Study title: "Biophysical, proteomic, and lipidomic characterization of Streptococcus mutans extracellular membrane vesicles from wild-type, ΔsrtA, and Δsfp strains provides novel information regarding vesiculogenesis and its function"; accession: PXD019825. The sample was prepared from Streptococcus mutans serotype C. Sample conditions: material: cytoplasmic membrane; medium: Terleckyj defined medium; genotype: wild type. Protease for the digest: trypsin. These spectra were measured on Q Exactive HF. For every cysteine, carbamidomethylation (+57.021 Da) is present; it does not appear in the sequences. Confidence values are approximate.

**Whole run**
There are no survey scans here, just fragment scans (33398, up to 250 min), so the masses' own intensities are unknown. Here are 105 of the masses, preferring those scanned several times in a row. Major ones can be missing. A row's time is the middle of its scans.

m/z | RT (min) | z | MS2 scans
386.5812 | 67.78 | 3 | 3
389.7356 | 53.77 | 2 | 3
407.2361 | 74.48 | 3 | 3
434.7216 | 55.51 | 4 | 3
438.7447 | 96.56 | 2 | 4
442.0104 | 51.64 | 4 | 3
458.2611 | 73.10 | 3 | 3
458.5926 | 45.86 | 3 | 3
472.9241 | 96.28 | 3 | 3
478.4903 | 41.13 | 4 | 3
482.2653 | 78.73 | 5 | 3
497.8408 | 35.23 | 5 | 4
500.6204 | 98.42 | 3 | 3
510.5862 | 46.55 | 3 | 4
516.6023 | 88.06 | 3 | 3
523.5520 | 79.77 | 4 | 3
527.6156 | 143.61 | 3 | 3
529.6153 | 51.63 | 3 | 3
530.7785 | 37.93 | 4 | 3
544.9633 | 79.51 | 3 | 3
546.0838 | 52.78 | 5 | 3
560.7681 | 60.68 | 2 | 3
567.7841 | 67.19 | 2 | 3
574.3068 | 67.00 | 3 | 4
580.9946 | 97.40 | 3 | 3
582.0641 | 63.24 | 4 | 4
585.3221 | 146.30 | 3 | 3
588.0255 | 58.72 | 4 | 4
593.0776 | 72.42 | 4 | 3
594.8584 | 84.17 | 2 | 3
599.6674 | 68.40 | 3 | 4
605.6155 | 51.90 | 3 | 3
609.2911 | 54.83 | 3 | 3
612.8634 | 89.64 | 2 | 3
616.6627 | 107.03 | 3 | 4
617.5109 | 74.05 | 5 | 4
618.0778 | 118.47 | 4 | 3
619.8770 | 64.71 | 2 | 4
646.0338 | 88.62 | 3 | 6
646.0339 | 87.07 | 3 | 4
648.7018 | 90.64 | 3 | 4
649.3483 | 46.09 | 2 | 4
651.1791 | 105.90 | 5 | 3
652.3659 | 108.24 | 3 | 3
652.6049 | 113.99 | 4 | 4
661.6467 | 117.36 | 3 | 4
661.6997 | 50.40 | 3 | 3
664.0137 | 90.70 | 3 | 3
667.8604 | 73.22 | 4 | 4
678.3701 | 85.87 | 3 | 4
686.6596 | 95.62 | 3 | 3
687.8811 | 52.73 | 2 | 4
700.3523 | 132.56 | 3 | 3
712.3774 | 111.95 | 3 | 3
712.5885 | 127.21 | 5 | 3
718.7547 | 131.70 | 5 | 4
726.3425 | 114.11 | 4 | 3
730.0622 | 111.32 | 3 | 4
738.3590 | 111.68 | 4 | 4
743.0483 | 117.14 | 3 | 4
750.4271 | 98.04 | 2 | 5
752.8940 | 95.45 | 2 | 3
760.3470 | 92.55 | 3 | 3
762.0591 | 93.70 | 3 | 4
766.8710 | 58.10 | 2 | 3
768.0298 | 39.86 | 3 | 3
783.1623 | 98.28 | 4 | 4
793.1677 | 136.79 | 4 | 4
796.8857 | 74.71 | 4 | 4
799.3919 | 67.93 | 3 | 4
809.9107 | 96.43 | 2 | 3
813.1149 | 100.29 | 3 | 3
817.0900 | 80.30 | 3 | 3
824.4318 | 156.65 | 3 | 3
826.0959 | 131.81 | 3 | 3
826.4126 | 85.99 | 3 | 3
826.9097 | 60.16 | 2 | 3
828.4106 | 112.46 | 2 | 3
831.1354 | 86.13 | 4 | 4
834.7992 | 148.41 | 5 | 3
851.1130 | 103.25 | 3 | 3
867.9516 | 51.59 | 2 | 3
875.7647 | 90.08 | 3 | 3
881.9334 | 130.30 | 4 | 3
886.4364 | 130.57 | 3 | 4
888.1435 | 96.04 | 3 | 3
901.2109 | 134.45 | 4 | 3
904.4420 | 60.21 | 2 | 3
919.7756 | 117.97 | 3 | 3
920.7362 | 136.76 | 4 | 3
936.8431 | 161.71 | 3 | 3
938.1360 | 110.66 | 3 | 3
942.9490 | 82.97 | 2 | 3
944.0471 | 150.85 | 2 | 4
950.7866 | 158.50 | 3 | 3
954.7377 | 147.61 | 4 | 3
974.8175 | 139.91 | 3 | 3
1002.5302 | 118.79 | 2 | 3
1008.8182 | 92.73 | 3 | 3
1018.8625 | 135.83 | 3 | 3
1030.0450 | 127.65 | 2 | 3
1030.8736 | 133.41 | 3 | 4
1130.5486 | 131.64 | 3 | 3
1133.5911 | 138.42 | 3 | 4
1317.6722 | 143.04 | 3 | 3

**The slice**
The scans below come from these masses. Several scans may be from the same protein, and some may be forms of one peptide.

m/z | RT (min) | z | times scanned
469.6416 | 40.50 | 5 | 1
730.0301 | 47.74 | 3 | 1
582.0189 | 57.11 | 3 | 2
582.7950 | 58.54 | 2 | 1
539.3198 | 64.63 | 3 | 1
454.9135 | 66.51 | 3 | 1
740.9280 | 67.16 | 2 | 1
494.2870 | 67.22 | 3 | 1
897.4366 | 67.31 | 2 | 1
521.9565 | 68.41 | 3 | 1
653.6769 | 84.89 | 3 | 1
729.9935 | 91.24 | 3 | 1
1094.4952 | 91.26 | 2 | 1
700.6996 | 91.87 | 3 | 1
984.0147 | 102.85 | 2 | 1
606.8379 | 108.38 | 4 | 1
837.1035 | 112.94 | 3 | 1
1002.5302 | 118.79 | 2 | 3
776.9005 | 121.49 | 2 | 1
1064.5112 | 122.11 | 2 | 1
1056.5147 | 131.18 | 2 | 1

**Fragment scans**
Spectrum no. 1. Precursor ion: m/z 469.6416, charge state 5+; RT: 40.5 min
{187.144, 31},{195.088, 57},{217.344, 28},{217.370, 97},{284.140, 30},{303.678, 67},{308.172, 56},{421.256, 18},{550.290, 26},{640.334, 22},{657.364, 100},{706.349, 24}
Matched peaks: 657.364 is y5, 706.349 is y11 2+, 195.088 is b2 +GH, 308.172 is b3 +I, 421.256 is b4 +L, 550.290 is b5 +E, 640.334 is y5-NH3
Likeliest peptide: GHILEQGTPDQLFNHPQEKR (confidence 90%)

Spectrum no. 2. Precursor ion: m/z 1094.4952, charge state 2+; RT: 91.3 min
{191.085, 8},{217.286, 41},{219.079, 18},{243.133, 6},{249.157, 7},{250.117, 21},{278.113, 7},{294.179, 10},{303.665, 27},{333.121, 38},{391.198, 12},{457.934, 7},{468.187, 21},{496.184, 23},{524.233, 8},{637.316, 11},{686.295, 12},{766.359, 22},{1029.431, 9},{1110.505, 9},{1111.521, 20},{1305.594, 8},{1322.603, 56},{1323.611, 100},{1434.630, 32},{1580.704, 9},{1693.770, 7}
Matched peaks: 294.179 is y2 +FK, 524.233 is y4 +DD, 637.316 is y5 +I, 766.359 is y6 +E, 1322.603 is y12, 219.079 is b2 +SM, 333.121 is b3 +N, 496.184 is b4 +Y, 391.198 is y3-H2O, 191.085 is a2, 468.187 is a4
Likeliest peptide: SMNYLEQPDSGSIEIDDFK (confidence 90%)

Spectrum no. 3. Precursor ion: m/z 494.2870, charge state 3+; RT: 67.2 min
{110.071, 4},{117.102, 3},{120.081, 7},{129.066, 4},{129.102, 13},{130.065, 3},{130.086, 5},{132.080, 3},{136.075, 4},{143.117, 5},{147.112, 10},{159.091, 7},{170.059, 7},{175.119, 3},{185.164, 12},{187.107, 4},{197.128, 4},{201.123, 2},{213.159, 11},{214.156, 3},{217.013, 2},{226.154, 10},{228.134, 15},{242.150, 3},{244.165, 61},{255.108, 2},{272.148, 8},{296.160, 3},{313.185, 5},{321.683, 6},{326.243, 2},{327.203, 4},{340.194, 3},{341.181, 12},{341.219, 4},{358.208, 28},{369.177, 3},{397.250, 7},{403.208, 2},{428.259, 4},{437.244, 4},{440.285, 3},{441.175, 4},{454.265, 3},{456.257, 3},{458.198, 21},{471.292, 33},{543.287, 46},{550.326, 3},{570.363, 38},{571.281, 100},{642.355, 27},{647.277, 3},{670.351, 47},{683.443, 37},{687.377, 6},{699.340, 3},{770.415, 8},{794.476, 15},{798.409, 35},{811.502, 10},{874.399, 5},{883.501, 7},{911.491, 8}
Matched peaks: 147.112 is y1 +K, 244.165 is y2 +P, 358.208 is y3 +N, 471.292 is y4 +I, 570.363 is y5 +V, 683.443 is y6 +L, 811.502 is y7 +Q, 458.198 is b4, 571.281 is b5 +I, 670.351 is b6 +V, 798.409 is b7 +Q, 911.491 is b8 +L, 129.102 is y1-H2O, 130.086 is y1-NH3, 226.154 is y2-H2O, 341.181 is y3-NH3, 454.265 is y4-NH3, 794.476 is y7-NH3, 255.108 is b2-NH3, 441.175 is b4-NH3, 543.287 is a5, 642.355 is a6, 770.415 is a7, 883.501 is a8, 185.164 is int(IV-CO), 213.159 is int(IV), 214.156 is int(QL-CO), 228.134 is int(VQ), 242.150 is int(QL), 326.243 is int(LVI), 327.203 is int(VIN), 341.219 is int(IVQ), 440.285 is int(VQLV), 456.257 is int(REGI)
Likeliest peptide: DREGIVQLVINPK (confidence 99%)

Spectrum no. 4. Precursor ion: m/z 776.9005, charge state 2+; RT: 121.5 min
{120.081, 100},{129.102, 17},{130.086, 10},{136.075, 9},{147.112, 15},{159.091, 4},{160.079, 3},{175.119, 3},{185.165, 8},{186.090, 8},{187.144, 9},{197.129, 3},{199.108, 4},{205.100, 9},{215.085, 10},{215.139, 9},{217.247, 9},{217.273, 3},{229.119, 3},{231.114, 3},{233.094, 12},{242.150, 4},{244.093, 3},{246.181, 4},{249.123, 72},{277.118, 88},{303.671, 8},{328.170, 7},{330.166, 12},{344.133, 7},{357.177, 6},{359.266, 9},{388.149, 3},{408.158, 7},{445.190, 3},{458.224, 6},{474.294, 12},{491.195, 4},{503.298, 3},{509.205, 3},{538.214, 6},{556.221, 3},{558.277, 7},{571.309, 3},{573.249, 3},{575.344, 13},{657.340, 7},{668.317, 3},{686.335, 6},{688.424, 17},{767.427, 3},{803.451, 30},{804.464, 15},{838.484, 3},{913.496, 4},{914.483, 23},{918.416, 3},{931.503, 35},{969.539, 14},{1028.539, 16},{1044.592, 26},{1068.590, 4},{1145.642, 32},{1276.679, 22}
Matched peaks: 147.112 is y1 +K, 246.181 is y2 +V, 359.266 is y3 +L, 474.294 is y4 +D, 575.344 is y5 +T, 688.424 is y6 +L, 803.451 is y7 +D, 931.503 is y8 +Q, 1044.592 is y9 +L, 1145.642 is y10 +T, 1276.679 is y11 +M, 277.118 is b2 +FE, 408.158 is b3 +M, 509.205 is b4 +T, 129.102 is y1-H2O, 130.086 is y1-NH3, 913.496 is y8-H2O, 914.483 is y8-NH3, 491.195 is b4-H2O, 249.123 is a2, 187.144 is int(TL-CO), 197.129 is int(TL-H2O), 205.100 is int(MT-CO), 215.085 is int(MT-H2O), 215.139 is int(TL), 229.119 is int(DL), 233.094 is int(MT), 242.150 is int(LQ), 244.093 is int(QD), 330.166 is int(DLT), 357.177 is int(LQD), 445.190 is int(DLTD), 458.224 is int(TLQD), 120.081 is F immonium
Likeliest peptide: FEMTLQDLTDLVK (confidence 99%)

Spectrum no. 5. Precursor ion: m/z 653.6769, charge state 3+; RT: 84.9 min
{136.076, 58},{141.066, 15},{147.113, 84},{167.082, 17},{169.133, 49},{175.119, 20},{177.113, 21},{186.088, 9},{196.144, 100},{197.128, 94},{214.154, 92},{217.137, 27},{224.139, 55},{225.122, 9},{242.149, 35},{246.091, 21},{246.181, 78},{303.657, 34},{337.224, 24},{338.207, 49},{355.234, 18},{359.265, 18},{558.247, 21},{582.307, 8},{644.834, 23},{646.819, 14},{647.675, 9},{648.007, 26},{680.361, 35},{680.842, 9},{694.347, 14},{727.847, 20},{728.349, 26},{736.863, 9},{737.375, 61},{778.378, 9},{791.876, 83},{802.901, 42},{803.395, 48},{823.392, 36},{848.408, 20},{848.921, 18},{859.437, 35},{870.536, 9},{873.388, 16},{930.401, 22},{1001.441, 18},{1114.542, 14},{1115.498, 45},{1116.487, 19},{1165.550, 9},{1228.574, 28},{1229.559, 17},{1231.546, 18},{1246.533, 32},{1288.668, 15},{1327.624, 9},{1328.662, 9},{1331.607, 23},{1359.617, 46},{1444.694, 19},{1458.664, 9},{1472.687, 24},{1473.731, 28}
Matched peaks: 147.113 is y1 +K, 246.181 is y2 +V, 359.265 is y3 +I, 1288.668 is y10, 644.834 is y10 2+, 680.361 is y11 2+ +A, 1473.731 is y12 +N, 737.375 is y12 2+, 802.901 is y13 2+ +M, 859.437 is y14 2+ +L, 242.149 is b2 +QL, 355.234 is b3 +L, 1472.687 is b12, 736.863 is b12 2+, 224.139 is b2-H2O, 225.122 is b2-NH3, 337.224 is b3-H2O, 338.207 is b3-NH3, 582.307 is b5-H2O, 646.819 is b11-NH3 2+, 727.847 is b12-H2O 2+, 728.349 is b12-NH3 2+, 791.876 is b13-H2O 2+, 848.408 is b14-H2O 2+, 848.921 is b14-NH3 2+, 214.154 is a2, 1444.694 is a12, 647.675 is prec-H2O 3+, 648.007 is prec-NH3 3+, 186.088 is int(NA), 246.091 is int(MN), 136.076 is Y immonium
Likeliest peptide: QLLMNAGFDRYYQIVK (confidence 99%)

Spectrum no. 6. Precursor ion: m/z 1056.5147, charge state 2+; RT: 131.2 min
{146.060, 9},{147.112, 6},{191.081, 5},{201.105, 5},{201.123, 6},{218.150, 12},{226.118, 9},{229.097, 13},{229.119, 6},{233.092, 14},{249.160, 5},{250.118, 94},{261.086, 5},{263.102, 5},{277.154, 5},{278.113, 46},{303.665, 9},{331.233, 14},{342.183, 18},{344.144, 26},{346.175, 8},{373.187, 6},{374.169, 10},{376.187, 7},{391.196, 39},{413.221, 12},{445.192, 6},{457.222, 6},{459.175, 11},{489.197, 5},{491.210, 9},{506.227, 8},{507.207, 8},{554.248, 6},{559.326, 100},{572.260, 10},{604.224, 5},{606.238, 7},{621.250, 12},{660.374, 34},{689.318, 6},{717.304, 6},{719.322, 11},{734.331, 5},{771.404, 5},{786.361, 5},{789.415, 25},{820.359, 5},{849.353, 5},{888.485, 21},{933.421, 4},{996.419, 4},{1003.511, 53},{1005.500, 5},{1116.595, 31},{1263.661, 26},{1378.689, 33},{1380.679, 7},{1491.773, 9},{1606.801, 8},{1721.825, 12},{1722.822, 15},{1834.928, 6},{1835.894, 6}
Matched peaks: 147.112 is y1 +K, 218.150 is y2 +A, 331.233 is y3 +L, 559.326 is y5 +PM, 660.374 is y6 +T, 789.415 is y7 +E, 888.485 is y8 +V, 1003.511 is y9 +D, 1116.595 is y10 +I, 1263.661 is y11 +F, 1378.689 is y12 +D, 1491.773 is y13 +L, 1606.801 is y14 +D, 1721.825 is y15 +D, 278.113 is b2 +NY, 391.196 is b3 +L, 506.227 is b4 +D, 621.250 is b5 +D, 734.331 is b6 +L, 849.353 is b7 +D, 996.419 is b8 +F, 201.123 is y2-NH3, 771.404 is y7-H2O, 261.086 is b2-NH3, 373.187 is b3-H2O, 374.169 is b3-NH3, 489.197 is b4-NH3, 604.224 is b5-NH3, 717.304 is b6-NH3, 250.118 is a2, 229.119 is int(LD), 249.160 is int(YL-CO), 263.102 is int(DF), 277.154 is int(YL), 342.183 is int(PML), 344.144 is int(LDD), 376.187 is int(LDF), 413.221 is int(PMLA), 445.192 is int(DVET), 459.175 is int(DDLD), 491.210 is int(DLDF), 507.207 is int(YLDD), 1722.822 is y15 M+1
Likeliest peptide: NYLDDLDFIDVETPMLAK (confidence 99%)

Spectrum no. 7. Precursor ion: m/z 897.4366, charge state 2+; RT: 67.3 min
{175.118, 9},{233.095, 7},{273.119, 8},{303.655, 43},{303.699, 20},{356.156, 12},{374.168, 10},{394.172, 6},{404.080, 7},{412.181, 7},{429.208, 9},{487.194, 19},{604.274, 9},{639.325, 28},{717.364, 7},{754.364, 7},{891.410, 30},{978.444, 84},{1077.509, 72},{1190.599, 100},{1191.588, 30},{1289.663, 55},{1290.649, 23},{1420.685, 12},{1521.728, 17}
Matched peaks: 175.118 is y1 +R, 639.325 is y5, 754.364 is y6 +D, 891.410 is y7 +H, 978.444 is y8 +S, 1077.509 is y9 +V, 1190.599 is y10 +L, 1289.663 is y11 +V, 1420.685 is y12 +M, 1521.728 is y13 +T, 273.119 is b3 +SGQ, 374.168 is b4 +T, 604.274 is b6 +MV, 717.364 is b7 +L, 356.156 is b4-H2O, 487.194 is b5-H2O, 233.095 is int(TM)
Likeliest peptide: SGQTMVLVSHDMSFVR (confidence 99%)

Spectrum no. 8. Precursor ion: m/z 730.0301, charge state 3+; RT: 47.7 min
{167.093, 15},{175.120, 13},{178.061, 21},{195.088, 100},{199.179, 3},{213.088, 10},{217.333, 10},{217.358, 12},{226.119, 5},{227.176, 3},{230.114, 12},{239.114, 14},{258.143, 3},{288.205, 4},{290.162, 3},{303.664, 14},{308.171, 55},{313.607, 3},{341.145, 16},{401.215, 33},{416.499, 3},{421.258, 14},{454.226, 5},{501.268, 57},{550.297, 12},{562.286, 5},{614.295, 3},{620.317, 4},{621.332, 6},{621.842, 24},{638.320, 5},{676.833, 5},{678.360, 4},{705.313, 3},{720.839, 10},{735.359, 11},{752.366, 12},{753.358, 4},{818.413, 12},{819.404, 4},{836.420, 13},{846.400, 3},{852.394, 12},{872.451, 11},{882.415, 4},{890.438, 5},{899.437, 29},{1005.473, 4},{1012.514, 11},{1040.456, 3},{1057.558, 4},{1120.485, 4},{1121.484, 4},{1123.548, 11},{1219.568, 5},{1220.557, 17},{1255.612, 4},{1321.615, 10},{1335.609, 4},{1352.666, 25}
Compared with scan 1, the neutral mass is about 156.10 Da lighter. Recurring here: scan 1's b2, b3, b4 and b5. Shifted by that mass: scan 1's y5 to 501.268 (y4 here).
Matched peaks: 501.268 is y4, 638.320 is y5 +H, 752.366 is y6 +N, 899.437 is y7 +F, 1012.514 is y8 +L, 1255.612 is y10 +DQ, 1352.666 is y11 +P, 676.833 is y11 2+, 195.088 is b2 +GH, 308.171 is b3 +I, 421.258 is b4 +L, 550.297 is b5 +E, 678.360 is b6 +Q, 836.420 is b8 +GT, 258.143 is y2-H2O, 620.317 is y5-H2O, 882.415 is y7-NH3, 1123.548 is y9-NH3, 562.286 is y9-NH3 2+, 1335.609 is y11-NH3, 290.162 is b3-H2O, 818.413 is b8-H2O, 819.404 is b8-NH3, 167.093 is a2, 199.179 is int(IL-CO), 213.088 is int(PD), 226.119 is int(PQ), 227.176 is int(IL), 341.145 is int(PDQ), 454.226 is int(PDQL)
Likeliest peptide: GHILEQGTPDQLFNHPQEK (confidence 99%)

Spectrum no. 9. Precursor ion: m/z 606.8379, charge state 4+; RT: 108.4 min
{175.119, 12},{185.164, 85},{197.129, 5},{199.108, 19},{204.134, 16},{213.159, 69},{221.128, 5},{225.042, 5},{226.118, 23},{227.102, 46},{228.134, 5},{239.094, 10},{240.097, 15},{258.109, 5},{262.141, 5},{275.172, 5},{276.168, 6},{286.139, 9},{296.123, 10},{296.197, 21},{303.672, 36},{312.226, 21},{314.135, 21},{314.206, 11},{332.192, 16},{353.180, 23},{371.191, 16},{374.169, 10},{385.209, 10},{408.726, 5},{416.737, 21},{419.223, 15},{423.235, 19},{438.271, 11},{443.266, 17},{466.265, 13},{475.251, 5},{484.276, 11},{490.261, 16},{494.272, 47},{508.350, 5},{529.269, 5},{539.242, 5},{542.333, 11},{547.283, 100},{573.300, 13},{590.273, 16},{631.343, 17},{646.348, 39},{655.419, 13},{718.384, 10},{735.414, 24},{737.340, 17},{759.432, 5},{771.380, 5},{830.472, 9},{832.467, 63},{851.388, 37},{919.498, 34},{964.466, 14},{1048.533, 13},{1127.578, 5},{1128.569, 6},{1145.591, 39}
Matched peaks: 204.134 is y2 +GK, 275.172 is y3 +A, 332.192 is y4 +G, 419.223 is y5 +S, 490.261 is y6 +A, 547.283 is y7 +G, 646.348 is y8 +V, 759.432 is y9 +L, 830.472 is y10 +A, 213.159 is b2 +VL, 385.209 is b4 +DG, 529.269 is y7-H2O, 185.164 is a2, 228.134 is int(VGA), 286.139 is int(LDG)
Likeliest peptide: VLDGLNLDIEKGEVVALVGASGAGK (confidence 90%)
Apparently also in the isolation window: IVVLTFPESPQLAFTR (3+, m/z 606.68): 175.119 is y1, 276.168 is y2, 312.226 is b3, 423.235 is y3, 494.272 is y4, 735.414 is y6, 832.467 is y7, 919.498 is y8, 1145.591 is y10

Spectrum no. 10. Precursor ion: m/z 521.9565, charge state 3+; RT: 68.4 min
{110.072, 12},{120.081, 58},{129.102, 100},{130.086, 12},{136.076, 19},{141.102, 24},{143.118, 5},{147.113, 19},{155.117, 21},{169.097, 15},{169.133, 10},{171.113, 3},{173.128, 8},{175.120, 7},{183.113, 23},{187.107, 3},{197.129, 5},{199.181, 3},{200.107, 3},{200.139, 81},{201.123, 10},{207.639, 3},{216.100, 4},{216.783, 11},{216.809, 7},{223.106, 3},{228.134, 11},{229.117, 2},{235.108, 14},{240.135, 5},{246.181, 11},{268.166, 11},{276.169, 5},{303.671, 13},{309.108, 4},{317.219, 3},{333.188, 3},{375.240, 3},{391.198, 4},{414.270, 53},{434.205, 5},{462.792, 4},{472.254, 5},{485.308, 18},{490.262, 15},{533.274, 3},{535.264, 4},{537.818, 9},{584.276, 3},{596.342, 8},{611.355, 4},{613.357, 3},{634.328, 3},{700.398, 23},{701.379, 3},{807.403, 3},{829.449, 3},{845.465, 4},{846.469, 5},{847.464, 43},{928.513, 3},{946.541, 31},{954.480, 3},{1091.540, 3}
Matched peaks: 147.113 is y1 +K, 246.181 is y2 +V, 317.219 is y3 +A, 414.270 is y4 +P, 207.639 is y4 2+, 485.308 is y5 +A, 700.398 is y7 +SQ, 847.464 is y8 +F, 946.541 is y9 +V, 537.818 is y10 2+ +K, 611.355 is y11 2+ +F, 228.134 is b2 +NI, 129.102 is y1-H2O, 130.086 is y1-NH3, 596.342 is y6-NH3, 829.449 is y8-H2O, 200.139 is a2, 141.102 is int(AP-CO), 143.118 is int(AV-CO), 169.097 is int(AP), 171.113 is int(AV), 201.123 is int(ID-CO), 216.100 is int(SQ), 229.117 is int(ID), 235.108 is int(FS), 240.135 is int(APA), 268.166 is int(PAV), 276.169 is int(FK), 375.240 is int(FKV), 391.198 is int(DFK), 434.205 is int(FSQA), 490.262 is int(DFKV), 120.081 is F immonium
Likeliest peptide: NIDFKVFSQAPAVK (confidence 99%)

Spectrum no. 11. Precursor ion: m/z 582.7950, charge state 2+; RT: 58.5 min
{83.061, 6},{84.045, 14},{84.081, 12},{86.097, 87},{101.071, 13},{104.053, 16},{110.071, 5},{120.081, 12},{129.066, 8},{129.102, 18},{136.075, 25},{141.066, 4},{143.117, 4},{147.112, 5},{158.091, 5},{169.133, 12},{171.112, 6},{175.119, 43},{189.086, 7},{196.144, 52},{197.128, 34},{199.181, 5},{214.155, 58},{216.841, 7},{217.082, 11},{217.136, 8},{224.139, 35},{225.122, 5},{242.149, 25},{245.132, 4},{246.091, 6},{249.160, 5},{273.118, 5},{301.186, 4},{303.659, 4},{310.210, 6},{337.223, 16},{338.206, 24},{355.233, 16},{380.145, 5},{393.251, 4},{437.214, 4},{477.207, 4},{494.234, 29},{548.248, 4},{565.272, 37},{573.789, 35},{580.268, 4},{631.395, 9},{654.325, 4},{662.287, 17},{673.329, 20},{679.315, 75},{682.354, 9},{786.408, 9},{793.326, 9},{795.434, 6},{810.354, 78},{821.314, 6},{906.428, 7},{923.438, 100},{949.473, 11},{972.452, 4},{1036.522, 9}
Relative to scan 5, this peptide measures about 794.43 Da lighter. Recurring here: scan 5's b2 and b3. Shifted by that mass: scan 5's y10 to 494.234 (y4 here).
Matched peaks: 175.119 is y1 +R, 437.214 is y3 +FD, 494.234 is y4 +G, 565.272 is y5 +A, 679.315 is y6 +N, 810.354 is y7 +M, 923.438 is y8 +L, 1036.522 is y9 +L, 242.149 is b2 +QL, 355.233 is b3 +L, 158.091 is y1-NH3, 273.118 is y2-NH3, 477.207 is y4-NH3, 548.248 is y5-NH3, 662.287 is y6-NH3, 793.326 is y7-NH3, 224.139 is b2-H2O, 225.122 is b2-NH3, 337.223 is b3-H2O, 338.206 is b3-NH3, 654.325 is b6-NH3, 972.452 is b9-H2O, 101.071 is a1, 214.155 is a2, 573.789 is prec-H2O 2+, 129.066 is int(AG), 217.136 is int(LM-CO), 245.132 is int(LM), 246.091 is int(MN), 84.045 is Q-NH3 immonium, 86.097 is L/I immonium, 104.053 is M immonium, 120.081 is F immonium
Likeliest peptide: QLLMNAGFDR (confidence 99%)

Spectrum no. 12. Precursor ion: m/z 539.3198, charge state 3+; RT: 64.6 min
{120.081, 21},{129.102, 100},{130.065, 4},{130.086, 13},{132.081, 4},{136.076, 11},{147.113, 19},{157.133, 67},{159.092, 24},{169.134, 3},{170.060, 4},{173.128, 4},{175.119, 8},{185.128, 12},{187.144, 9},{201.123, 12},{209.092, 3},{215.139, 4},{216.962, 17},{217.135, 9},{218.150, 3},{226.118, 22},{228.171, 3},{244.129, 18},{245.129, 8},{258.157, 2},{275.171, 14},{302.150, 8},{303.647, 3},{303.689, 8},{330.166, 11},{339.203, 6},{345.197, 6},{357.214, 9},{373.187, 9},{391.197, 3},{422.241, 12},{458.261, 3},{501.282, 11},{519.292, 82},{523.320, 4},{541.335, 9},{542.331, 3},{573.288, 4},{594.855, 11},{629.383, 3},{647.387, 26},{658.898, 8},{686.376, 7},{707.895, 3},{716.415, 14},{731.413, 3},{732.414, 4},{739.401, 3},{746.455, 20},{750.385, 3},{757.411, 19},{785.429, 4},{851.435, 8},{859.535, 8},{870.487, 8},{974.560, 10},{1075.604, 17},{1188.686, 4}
Matched peaks: 147.113 is y1 +K, 218.150 is y2 +A, 275.171 is y3 +G, 422.241 is y4 +F, 519.292 is y5 +P, 647.387 is y6 +K, 746.455 is y7 +V, 859.535 is y8 +I, 974.560 is y9 +D, 1075.604 is y10 +T, 1188.686 is y11 +L, 594.855 is y11 2+, 658.898 is y12 2+ +K, 716.415 is y13 2+ +D, 185.128 is b2 +AI, 541.335 is b5 +DKL, 757.411 is b7 +TD, 870.487 is b8 +I, 129.102 is y1-H2O, 130.086 is y1-NH3, 201.123 is y2-NH3, 707.895 is y13-NH3 2+, 523.320 is b5-H2O, 739.401 is b7-H2O, 157.133 is a2, 187.144 is int(LT-CO), 215.139 is int(LT), 217.135 is int(PF-CO), 228.171 is int(VK), 244.129 is int(DK), 245.129 is int(PF), 302.150 is int(PFG), 330.166 is int(LTD), 357.214 is int(IDK), 373.187 is int(PFGA), 458.261 is int(DKLT), 120.081 is F immonium
Likeliest peptide: AIDKLTDIVKPFGAK (confidence 99%)

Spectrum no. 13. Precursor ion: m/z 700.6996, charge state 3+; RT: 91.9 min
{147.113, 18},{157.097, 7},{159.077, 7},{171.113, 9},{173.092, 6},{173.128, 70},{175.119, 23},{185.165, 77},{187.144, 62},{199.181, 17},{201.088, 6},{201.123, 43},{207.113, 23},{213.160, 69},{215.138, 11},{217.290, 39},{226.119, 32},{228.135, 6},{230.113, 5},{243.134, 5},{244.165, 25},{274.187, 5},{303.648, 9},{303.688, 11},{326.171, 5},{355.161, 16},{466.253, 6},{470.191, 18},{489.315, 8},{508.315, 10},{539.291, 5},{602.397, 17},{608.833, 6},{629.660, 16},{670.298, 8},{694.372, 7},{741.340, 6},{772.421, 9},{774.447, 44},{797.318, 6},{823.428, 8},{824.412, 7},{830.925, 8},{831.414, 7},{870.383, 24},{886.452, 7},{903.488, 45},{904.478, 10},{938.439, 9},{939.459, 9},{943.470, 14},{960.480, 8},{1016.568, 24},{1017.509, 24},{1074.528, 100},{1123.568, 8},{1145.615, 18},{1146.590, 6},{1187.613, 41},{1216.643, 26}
Matched peaks: 175.119 is y1 +R, 274.187 is y2 +V, 489.315 is y4 +SK, 602.397 is y5 +L, 774.447 is y7 +GD, 903.488 is y8 +E, 1016.568 is y9 +L, 1145.615 is y10 +E, 1216.643 is y11 +A, 608.833 is y11 2+, 830.925 is y15 2+, 943.470 is y17 2+ +PQ, 215.138 is b2 +TL, 938.439 is b9-NH3, 187.144 is a2, 355.161 is int(PQE), 470.191 is int(PQED)
Likeliest peptide: TLPQEDTVAELEGDLSKVR (confidence 99%)

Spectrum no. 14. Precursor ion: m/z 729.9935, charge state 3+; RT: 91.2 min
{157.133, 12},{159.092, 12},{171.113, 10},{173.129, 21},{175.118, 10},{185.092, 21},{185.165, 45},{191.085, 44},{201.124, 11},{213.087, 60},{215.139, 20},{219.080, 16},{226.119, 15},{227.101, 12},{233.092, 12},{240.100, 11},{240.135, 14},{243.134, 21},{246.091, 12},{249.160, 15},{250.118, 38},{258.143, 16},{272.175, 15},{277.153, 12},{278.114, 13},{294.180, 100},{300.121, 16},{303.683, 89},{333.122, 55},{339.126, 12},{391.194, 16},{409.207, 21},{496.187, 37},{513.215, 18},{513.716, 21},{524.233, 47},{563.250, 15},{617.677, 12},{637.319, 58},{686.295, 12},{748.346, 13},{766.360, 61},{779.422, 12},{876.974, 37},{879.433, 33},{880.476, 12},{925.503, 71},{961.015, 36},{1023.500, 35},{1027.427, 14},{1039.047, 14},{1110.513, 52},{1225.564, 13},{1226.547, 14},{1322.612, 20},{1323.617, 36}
Same neutral mass as scan 2, at another charge and at about the same time. Shared peaks include scan 2's b2, b3, b4, y2, y4, y5, y6 and y12.
Matched peaks: 294.180 is y2 +FK, 409.207 is y3 +D, 524.233 is y4 +D, 637.319 is y5 +I, 766.360 is y6 +E, 879.433 is y7 +I, 1023.500 is y9 +GS, 1225.564 is y11 +DS, 1322.612 is y12 +P, 219.080 is b2 +SM, 333.122 is b3 +N, 496.187 is b4 +Y, 277.153 is y2-NH3, 391.194 is y3-H2O, 748.346 is y6-H2O, 191.085 is a2, 173.129 is int(SI-CO), 185.092 is int(PD-CO), 201.124 is int(SI), 213.087 is int(PD), 215.139 is int(LE-CO), 226.119 is int(QP), 240.135 is int(GSI-H2O), 243.134 is int(LE), 246.091 is int(MN), 250.118 is int(NY-CO), 258.143 is int(GSI), 278.114 is int(NY), 300.121 is int(PDS)
Likeliest peptide: SMNYLEQPDSGSIEIDDFK (confidence 99%)

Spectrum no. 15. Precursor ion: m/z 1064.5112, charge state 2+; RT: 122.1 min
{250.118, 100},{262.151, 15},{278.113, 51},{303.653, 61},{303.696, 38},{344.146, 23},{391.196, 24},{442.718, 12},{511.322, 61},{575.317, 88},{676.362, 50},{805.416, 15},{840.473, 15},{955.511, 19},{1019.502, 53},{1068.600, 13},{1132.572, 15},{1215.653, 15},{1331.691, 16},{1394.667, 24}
Relative to scan 6, this peptide measures about 15.99 Da heavier. Recurring here: scan 6's b2 and b3. Moved by the same mass: scan 6's y5 to 575.317, y6 to 676.362, y7 to 805.416, y9 to 1019.502, y10 to 1132.572.
Matched peaks: 575.317 is y5, 676.362 is y6 +T, 805.416 is y7 +E, 1019.502 is y9 +DV, 1132.572 is y10 +I, 1394.667 is y12 +DF, 278.113 is b2 +NY, 391.196 is b3 +L, 511.322 is y5-CH4SO, 840.473 is y8-CH4SO, 1215.653 is y11-CH4SO, 250.118 is a2, 344.146 is int(LDD)
Likeliest peptide: NYLDDLDFIDVETPM[+15.9949]LAK (confidence 90%)

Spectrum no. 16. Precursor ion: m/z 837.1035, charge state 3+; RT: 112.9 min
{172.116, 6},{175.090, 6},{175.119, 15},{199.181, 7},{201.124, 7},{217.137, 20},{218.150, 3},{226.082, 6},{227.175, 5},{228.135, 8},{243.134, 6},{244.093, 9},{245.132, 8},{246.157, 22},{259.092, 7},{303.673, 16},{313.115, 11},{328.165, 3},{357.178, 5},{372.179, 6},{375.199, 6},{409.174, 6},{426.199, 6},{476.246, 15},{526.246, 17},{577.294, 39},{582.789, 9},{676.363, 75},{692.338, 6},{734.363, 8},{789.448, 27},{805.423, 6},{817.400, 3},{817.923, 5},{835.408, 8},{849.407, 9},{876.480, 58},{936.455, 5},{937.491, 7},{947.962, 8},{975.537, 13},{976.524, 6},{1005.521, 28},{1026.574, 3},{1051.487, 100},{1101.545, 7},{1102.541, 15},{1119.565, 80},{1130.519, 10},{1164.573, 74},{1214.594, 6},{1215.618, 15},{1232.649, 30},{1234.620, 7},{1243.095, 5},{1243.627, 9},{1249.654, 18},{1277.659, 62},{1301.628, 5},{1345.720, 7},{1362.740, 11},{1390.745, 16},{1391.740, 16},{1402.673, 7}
Matched peaks: 175.119 is y1 +R, 246.157 is y2 +A, 375.199 is y3 +E, 476.246 is y4 +T, 577.294 is y5 +T, 676.363 is y6 +V, 789.448 is y7 +I, 876.480 is y8 +S, 1005.521 is y9 +E, 1119.565 is y10 +N, 1232.649 is y11 +I, 734.363 is b6, 835.408 is b7 +T, 936.455 is b8 +T, 1051.487 is b9 +D, 526.246 is b9 2+, 1164.573 is b10 +L, 582.789 is b10 2+, 1277.659 is b11 +L, 1390.745 is b12 +I, 1101.545 is y10-H2O, 1102.541 is y10-NH3, 1215.618 is y11-NH3, 817.400 is b7-H2O, 175.090 is a2, 1249.654 is a11, 1362.740 is a12, 199.181 is int(LL-CO), 201.124 is int(SI), 226.082 is int(NE-H2O), 227.175 is int(LL), 228.135 is int(IN), 244.093 is int(NE), 357.178 is int(INE), 1391.740 is b12 M+1
Likeliest peptide: AMFRDLTTDLLINESIVTTEAR (confidence 99%)

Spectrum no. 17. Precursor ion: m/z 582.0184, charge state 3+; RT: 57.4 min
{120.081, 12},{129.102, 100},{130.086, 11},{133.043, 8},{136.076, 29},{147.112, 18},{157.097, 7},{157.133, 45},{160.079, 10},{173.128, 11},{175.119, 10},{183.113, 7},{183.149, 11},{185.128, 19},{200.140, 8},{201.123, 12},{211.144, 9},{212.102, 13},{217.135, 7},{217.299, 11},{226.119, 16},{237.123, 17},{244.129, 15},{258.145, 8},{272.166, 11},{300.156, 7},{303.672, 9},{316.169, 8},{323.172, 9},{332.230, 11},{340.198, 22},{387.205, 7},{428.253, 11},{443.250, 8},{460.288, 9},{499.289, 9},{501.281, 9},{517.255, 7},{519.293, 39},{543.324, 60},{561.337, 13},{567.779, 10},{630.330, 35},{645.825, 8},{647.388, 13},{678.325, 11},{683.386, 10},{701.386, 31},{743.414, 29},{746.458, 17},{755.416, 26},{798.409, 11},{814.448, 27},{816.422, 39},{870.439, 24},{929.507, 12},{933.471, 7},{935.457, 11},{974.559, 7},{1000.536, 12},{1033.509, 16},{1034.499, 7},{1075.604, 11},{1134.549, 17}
Relative to scan 12, the neutral mass is about 128.10 Da heavier. The peaks in common include that scan's y1, y5, y6, y7, y9 and y10.
Matched peaks: 147.112 is y1 +K, 519.293 is y5, 647.388 is y6 +K, 746.458 is y7 +V, 974.559 is y9 +DI, 1075.604 is y10 +T, 200.140 is b2 +KA, 428.253 is b4 +ID, 443.250 is b8 2+, 129.102 is y1-H2O, 130.086 is y1-NH3, 201.123 is y2-NH3, 258.145 is y3-NH3, 183.113 is b2-NH3, 120.081 is F immonium
Likeliest peptide: KAIDKLTDIVKPFGAK (confidence 99%)

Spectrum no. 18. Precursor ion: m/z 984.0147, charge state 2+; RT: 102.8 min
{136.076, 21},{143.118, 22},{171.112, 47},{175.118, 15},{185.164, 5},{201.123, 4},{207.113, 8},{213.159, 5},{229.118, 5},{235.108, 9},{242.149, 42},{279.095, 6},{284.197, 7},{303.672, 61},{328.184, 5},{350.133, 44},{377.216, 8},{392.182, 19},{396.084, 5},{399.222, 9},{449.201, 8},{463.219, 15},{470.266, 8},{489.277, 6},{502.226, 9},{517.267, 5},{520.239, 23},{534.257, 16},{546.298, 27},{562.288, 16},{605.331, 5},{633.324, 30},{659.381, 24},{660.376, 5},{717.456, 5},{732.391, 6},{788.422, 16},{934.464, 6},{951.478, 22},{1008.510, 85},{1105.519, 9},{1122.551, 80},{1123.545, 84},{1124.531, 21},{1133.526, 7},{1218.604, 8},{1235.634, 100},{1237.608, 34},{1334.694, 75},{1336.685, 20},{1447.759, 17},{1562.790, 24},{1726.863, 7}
Matched peaks: 175.118 is y1 +R, 489.277 is y5, 546.298 is y6 +G, 659.381 is y7 +L, 788.422 is y8 +E, 1008.510 is y10 +GY, 1122.551 is y11 +N, 1235.634 is y12 +L, 1334.694 is y13 +V, 171.112 is b2 +AV, 242.149 is b3 +A, 520.239 is b5 +YD, 633.324 is b6 +I, 732.391 is b7 +V, 934.464 is y9-NH3, 1105.519 is y11-NH3, 1218.604 is y12-NH3, 502.226 is b5-H2O, 143.118 is a2, 605.331 is a6, 185.164 is int(IV-CO), 201.123 is int(SL), 207.113 is int(AY-CO), 213.159 is int(IV), 229.118 is int(DI), 235.108 is int(AY), 279.095 is int(YD), 328.184 is int(DIV), 350.133 is int(AYD), 392.182 is int(YDI), 449.201 is int(VAYD), 463.219 is int(AYDI), 136.076 is Y immonium, 1123.545 is y11 M+1
Likeliest peptide: AVAYDIVLNGYELGGGSLR (confidence 99%)

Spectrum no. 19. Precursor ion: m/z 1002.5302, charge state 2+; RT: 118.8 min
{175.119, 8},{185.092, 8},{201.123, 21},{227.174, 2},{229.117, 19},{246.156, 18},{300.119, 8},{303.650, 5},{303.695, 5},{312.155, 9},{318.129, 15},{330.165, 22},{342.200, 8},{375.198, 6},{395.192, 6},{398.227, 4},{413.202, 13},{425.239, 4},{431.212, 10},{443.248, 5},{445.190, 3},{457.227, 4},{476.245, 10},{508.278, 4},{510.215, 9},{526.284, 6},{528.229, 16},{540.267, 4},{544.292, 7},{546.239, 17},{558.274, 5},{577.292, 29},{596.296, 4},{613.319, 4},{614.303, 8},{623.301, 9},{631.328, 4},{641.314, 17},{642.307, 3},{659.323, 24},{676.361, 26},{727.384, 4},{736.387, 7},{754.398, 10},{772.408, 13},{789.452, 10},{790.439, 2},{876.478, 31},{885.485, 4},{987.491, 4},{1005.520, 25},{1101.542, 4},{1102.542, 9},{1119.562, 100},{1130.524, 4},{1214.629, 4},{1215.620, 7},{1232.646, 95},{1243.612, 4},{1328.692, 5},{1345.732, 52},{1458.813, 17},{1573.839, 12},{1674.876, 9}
Against scan 16, the neutral mass is about 505.24 Da lighter. The peaks in common include that scan's y4, y5, y6, y7, y8, y9, y10 and y11. Shifted by that mass: that scan's b6 to 229.117 (b2 here), b7 to 330.165 (b3 here), b8 to 431.212 (b4 here), b9 to 546.239 (b5 here), b10 to 659.323 (b6 here).
Matched peaks: 175.119 is y1 +R, 246.156 is y2 +A, 375.198 is y3 +E, 476.245 is y4 +T, 577.292 is y5 +T, 676.361 is y6 +V, 789.452 is y7 +I, 876.478 is y8 +S, 1005.520 is y9 +E, 1119.562 is y10 +N, 1232.646 is y11 +I, 1345.732 is y12 +L, 1458.813 is y13 +L, 1573.839 is y14 +D, 1674.876 is y15 +T, 229.117 is b2 +DL, 330.165 is b3 +T, 431.212 is b4 +T, 546.239 is b5 +D, 659.323 is b6 +L, 772.408 is b7 +L, 885.485 is b8 +I, 1328.692 is b12, 1101.542 is y10-H2O, 1102.542 is y10-NH3, 1214.629 is y11-H2O, 312.155 is b3-H2O, 413.202 is b4-H2O, 528.229 is b5-H2O, 641.314 is b6-H2O, 754.398 is b7-H2O, 201.123 is a2, 631.328 is a6, 227.174 is int(LL), 300.119 is int(TTD-H2O), 318.129 is int(TTD), 342.200 is int(DLL), 443.248 is int(TDLL)
Likeliest peptide: DLTTDLLINESIVTTEAR (confidence 99%)

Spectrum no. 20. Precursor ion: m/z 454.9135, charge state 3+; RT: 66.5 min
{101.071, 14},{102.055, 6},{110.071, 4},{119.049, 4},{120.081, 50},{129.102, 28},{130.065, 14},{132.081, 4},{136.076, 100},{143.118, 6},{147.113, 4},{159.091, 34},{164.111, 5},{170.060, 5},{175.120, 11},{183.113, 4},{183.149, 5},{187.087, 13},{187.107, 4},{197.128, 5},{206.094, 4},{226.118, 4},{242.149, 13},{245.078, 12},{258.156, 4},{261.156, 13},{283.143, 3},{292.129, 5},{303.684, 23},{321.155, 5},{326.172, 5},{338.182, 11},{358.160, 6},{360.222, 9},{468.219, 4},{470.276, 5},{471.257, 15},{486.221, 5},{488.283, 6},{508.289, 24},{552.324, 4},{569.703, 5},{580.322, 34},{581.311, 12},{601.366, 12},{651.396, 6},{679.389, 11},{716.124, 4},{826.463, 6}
Matched peaks: 147.113 is y1 +K, 261.156 is y2 +N, 360.222 is y3 +V, 488.283 is y4 +Q, 601.366 is y5 +L, 242.149 is b2 +QL, 486.221 is b4 +DE, 129.102 is y1-H2O, 471.257 is y4-NH3, 101.071 is a1, 358.160 is int(LDE), 102.055 is E immonium, 136.076 is Y immonium
Likeliest peptide: QLDELYLQVNK (confidence 99%)

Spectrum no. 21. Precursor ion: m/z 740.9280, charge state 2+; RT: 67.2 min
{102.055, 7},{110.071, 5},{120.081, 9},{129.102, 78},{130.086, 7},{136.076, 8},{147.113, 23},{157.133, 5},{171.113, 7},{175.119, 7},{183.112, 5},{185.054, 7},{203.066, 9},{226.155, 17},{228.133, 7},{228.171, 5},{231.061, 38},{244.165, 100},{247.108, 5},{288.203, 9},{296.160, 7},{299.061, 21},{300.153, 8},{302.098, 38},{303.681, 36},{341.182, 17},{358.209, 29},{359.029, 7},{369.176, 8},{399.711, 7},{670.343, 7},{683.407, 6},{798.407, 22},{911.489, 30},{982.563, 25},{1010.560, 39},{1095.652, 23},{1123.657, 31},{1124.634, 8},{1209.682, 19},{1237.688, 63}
Same neutral mass as scan 3, in a different charge state and at about the same time. Recurring here: that scan's b6, b7, b8, y1, y2 and y3.
Matched peaks: 147.113 is y1 +K, 244.165 is y2 +P, 358.209 is y3 +N, 683.407 is y12 2+, 670.343 is b6, 798.407 is b7 +Q, 399.711 is b7 2+, 911.489 is b8 +L, 1010.560 is b9 +V, 1123.657 is b10 +I, 1237.688 is b11 +N, 129.102 is y1-H2O, 130.086 is y1-NH3, 226.155 is y2-H2O, 341.182 is y3-NH3, 982.563 is a9, 1095.652 is a10, 171.113 is int(GI), 228.133 is int(VQ), 300.153 is int(EGI), 102.055 is E immonium
Likeliest peptide: DREGIVQLVINPK (confidence 99%)

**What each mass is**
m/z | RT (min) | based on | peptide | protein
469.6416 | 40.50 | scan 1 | GHILEQGTPDQLFNHPQEKR | Amino acid ABC transporter ATP-binding protein (A0AAX1K045)
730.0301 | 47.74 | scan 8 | GHILEQGTPDQLFNHPQEK | Amino acid ABC transporter ATP-binding protein (A0AAX1K045)
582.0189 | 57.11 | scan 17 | KAIDKLTDIVKPFGAK | aspS2
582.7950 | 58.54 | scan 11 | QLLMNAGFDR | aspS2
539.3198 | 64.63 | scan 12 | AIDKLTDIVKPFGAK | aspS2
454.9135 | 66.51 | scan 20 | QLDELYLQVNK | aspS2
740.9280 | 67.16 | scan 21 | DREGIVQLVINPK | aspS2
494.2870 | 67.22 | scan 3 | DREGIVQLVINPK | aspS2
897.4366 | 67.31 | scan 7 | SGQTMVLVSHDMSFVR | Amino acid ABC transporter ATP-binding protein (A0AAX1K045)
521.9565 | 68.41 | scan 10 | NIDFKVFSQAPAVK | aspS2
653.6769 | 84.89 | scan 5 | QLLMNAGFDRYYQIVK | aspS2
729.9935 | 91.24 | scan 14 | SMNYLEQPDSGSIEIDDFK | Amino acid ABC transporter ATP-binding protein (A0AAX1K045)
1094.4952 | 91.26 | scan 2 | SMNYLEQPDSGSIEIDDFK | Amino acid ABC transporter ATP-binding protein (A0AAX1K045)
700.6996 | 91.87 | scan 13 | TLPQEDTVAELEGDLSKVR | aspS2
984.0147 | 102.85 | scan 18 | AVAYDIVLNGYELGGGSLR | aspS2
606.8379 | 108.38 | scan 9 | VLDGLNLDIEKGEVVALVGASGAGK | Amino acid ABC transporter ATP-binding protein (A0AAX1K045)
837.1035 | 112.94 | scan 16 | AMFRDLTTDLLINESIVTTEAR | rplQ
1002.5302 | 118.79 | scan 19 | DLTTDLLINESIVTTEAR | rplQ
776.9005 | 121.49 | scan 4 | FEMTLQDLTDLVK | aspS2
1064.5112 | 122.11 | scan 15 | NYLDDLDFIDVETPM[+15.9949]LAK | aspS2
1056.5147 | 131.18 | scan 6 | NYLDDLDFIDVETPMLAK | aspS2

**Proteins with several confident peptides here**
- Scans 1, 2, 7, 8, 9 and 14: 5 peptides of Amino acid ABC transporter ATP-binding protein (IGS65_005605, A0AAX1K045). These scans cover residues 16-40, 46-64, 188-203 and 215-234 of its 247 residues.
- Scans 3, 4, 5, 6, 10, 11, 12, 13, 15, 17, 18, 20 and 21: 11 peptides of Aspartate--tRNA ligase 2 (aspS2, Q8DRV9). These scans cover residues 41-53, 153-170, 202-217, 292-318, 332-347, 447-484 and 570-580 of its 589 residues.
- Scans 16 and 19: 2 peptides of Large ribosomal subunit protein bL17 (rplQ, Q8DS37). These scans cover residues 15-36 of its 128 residues.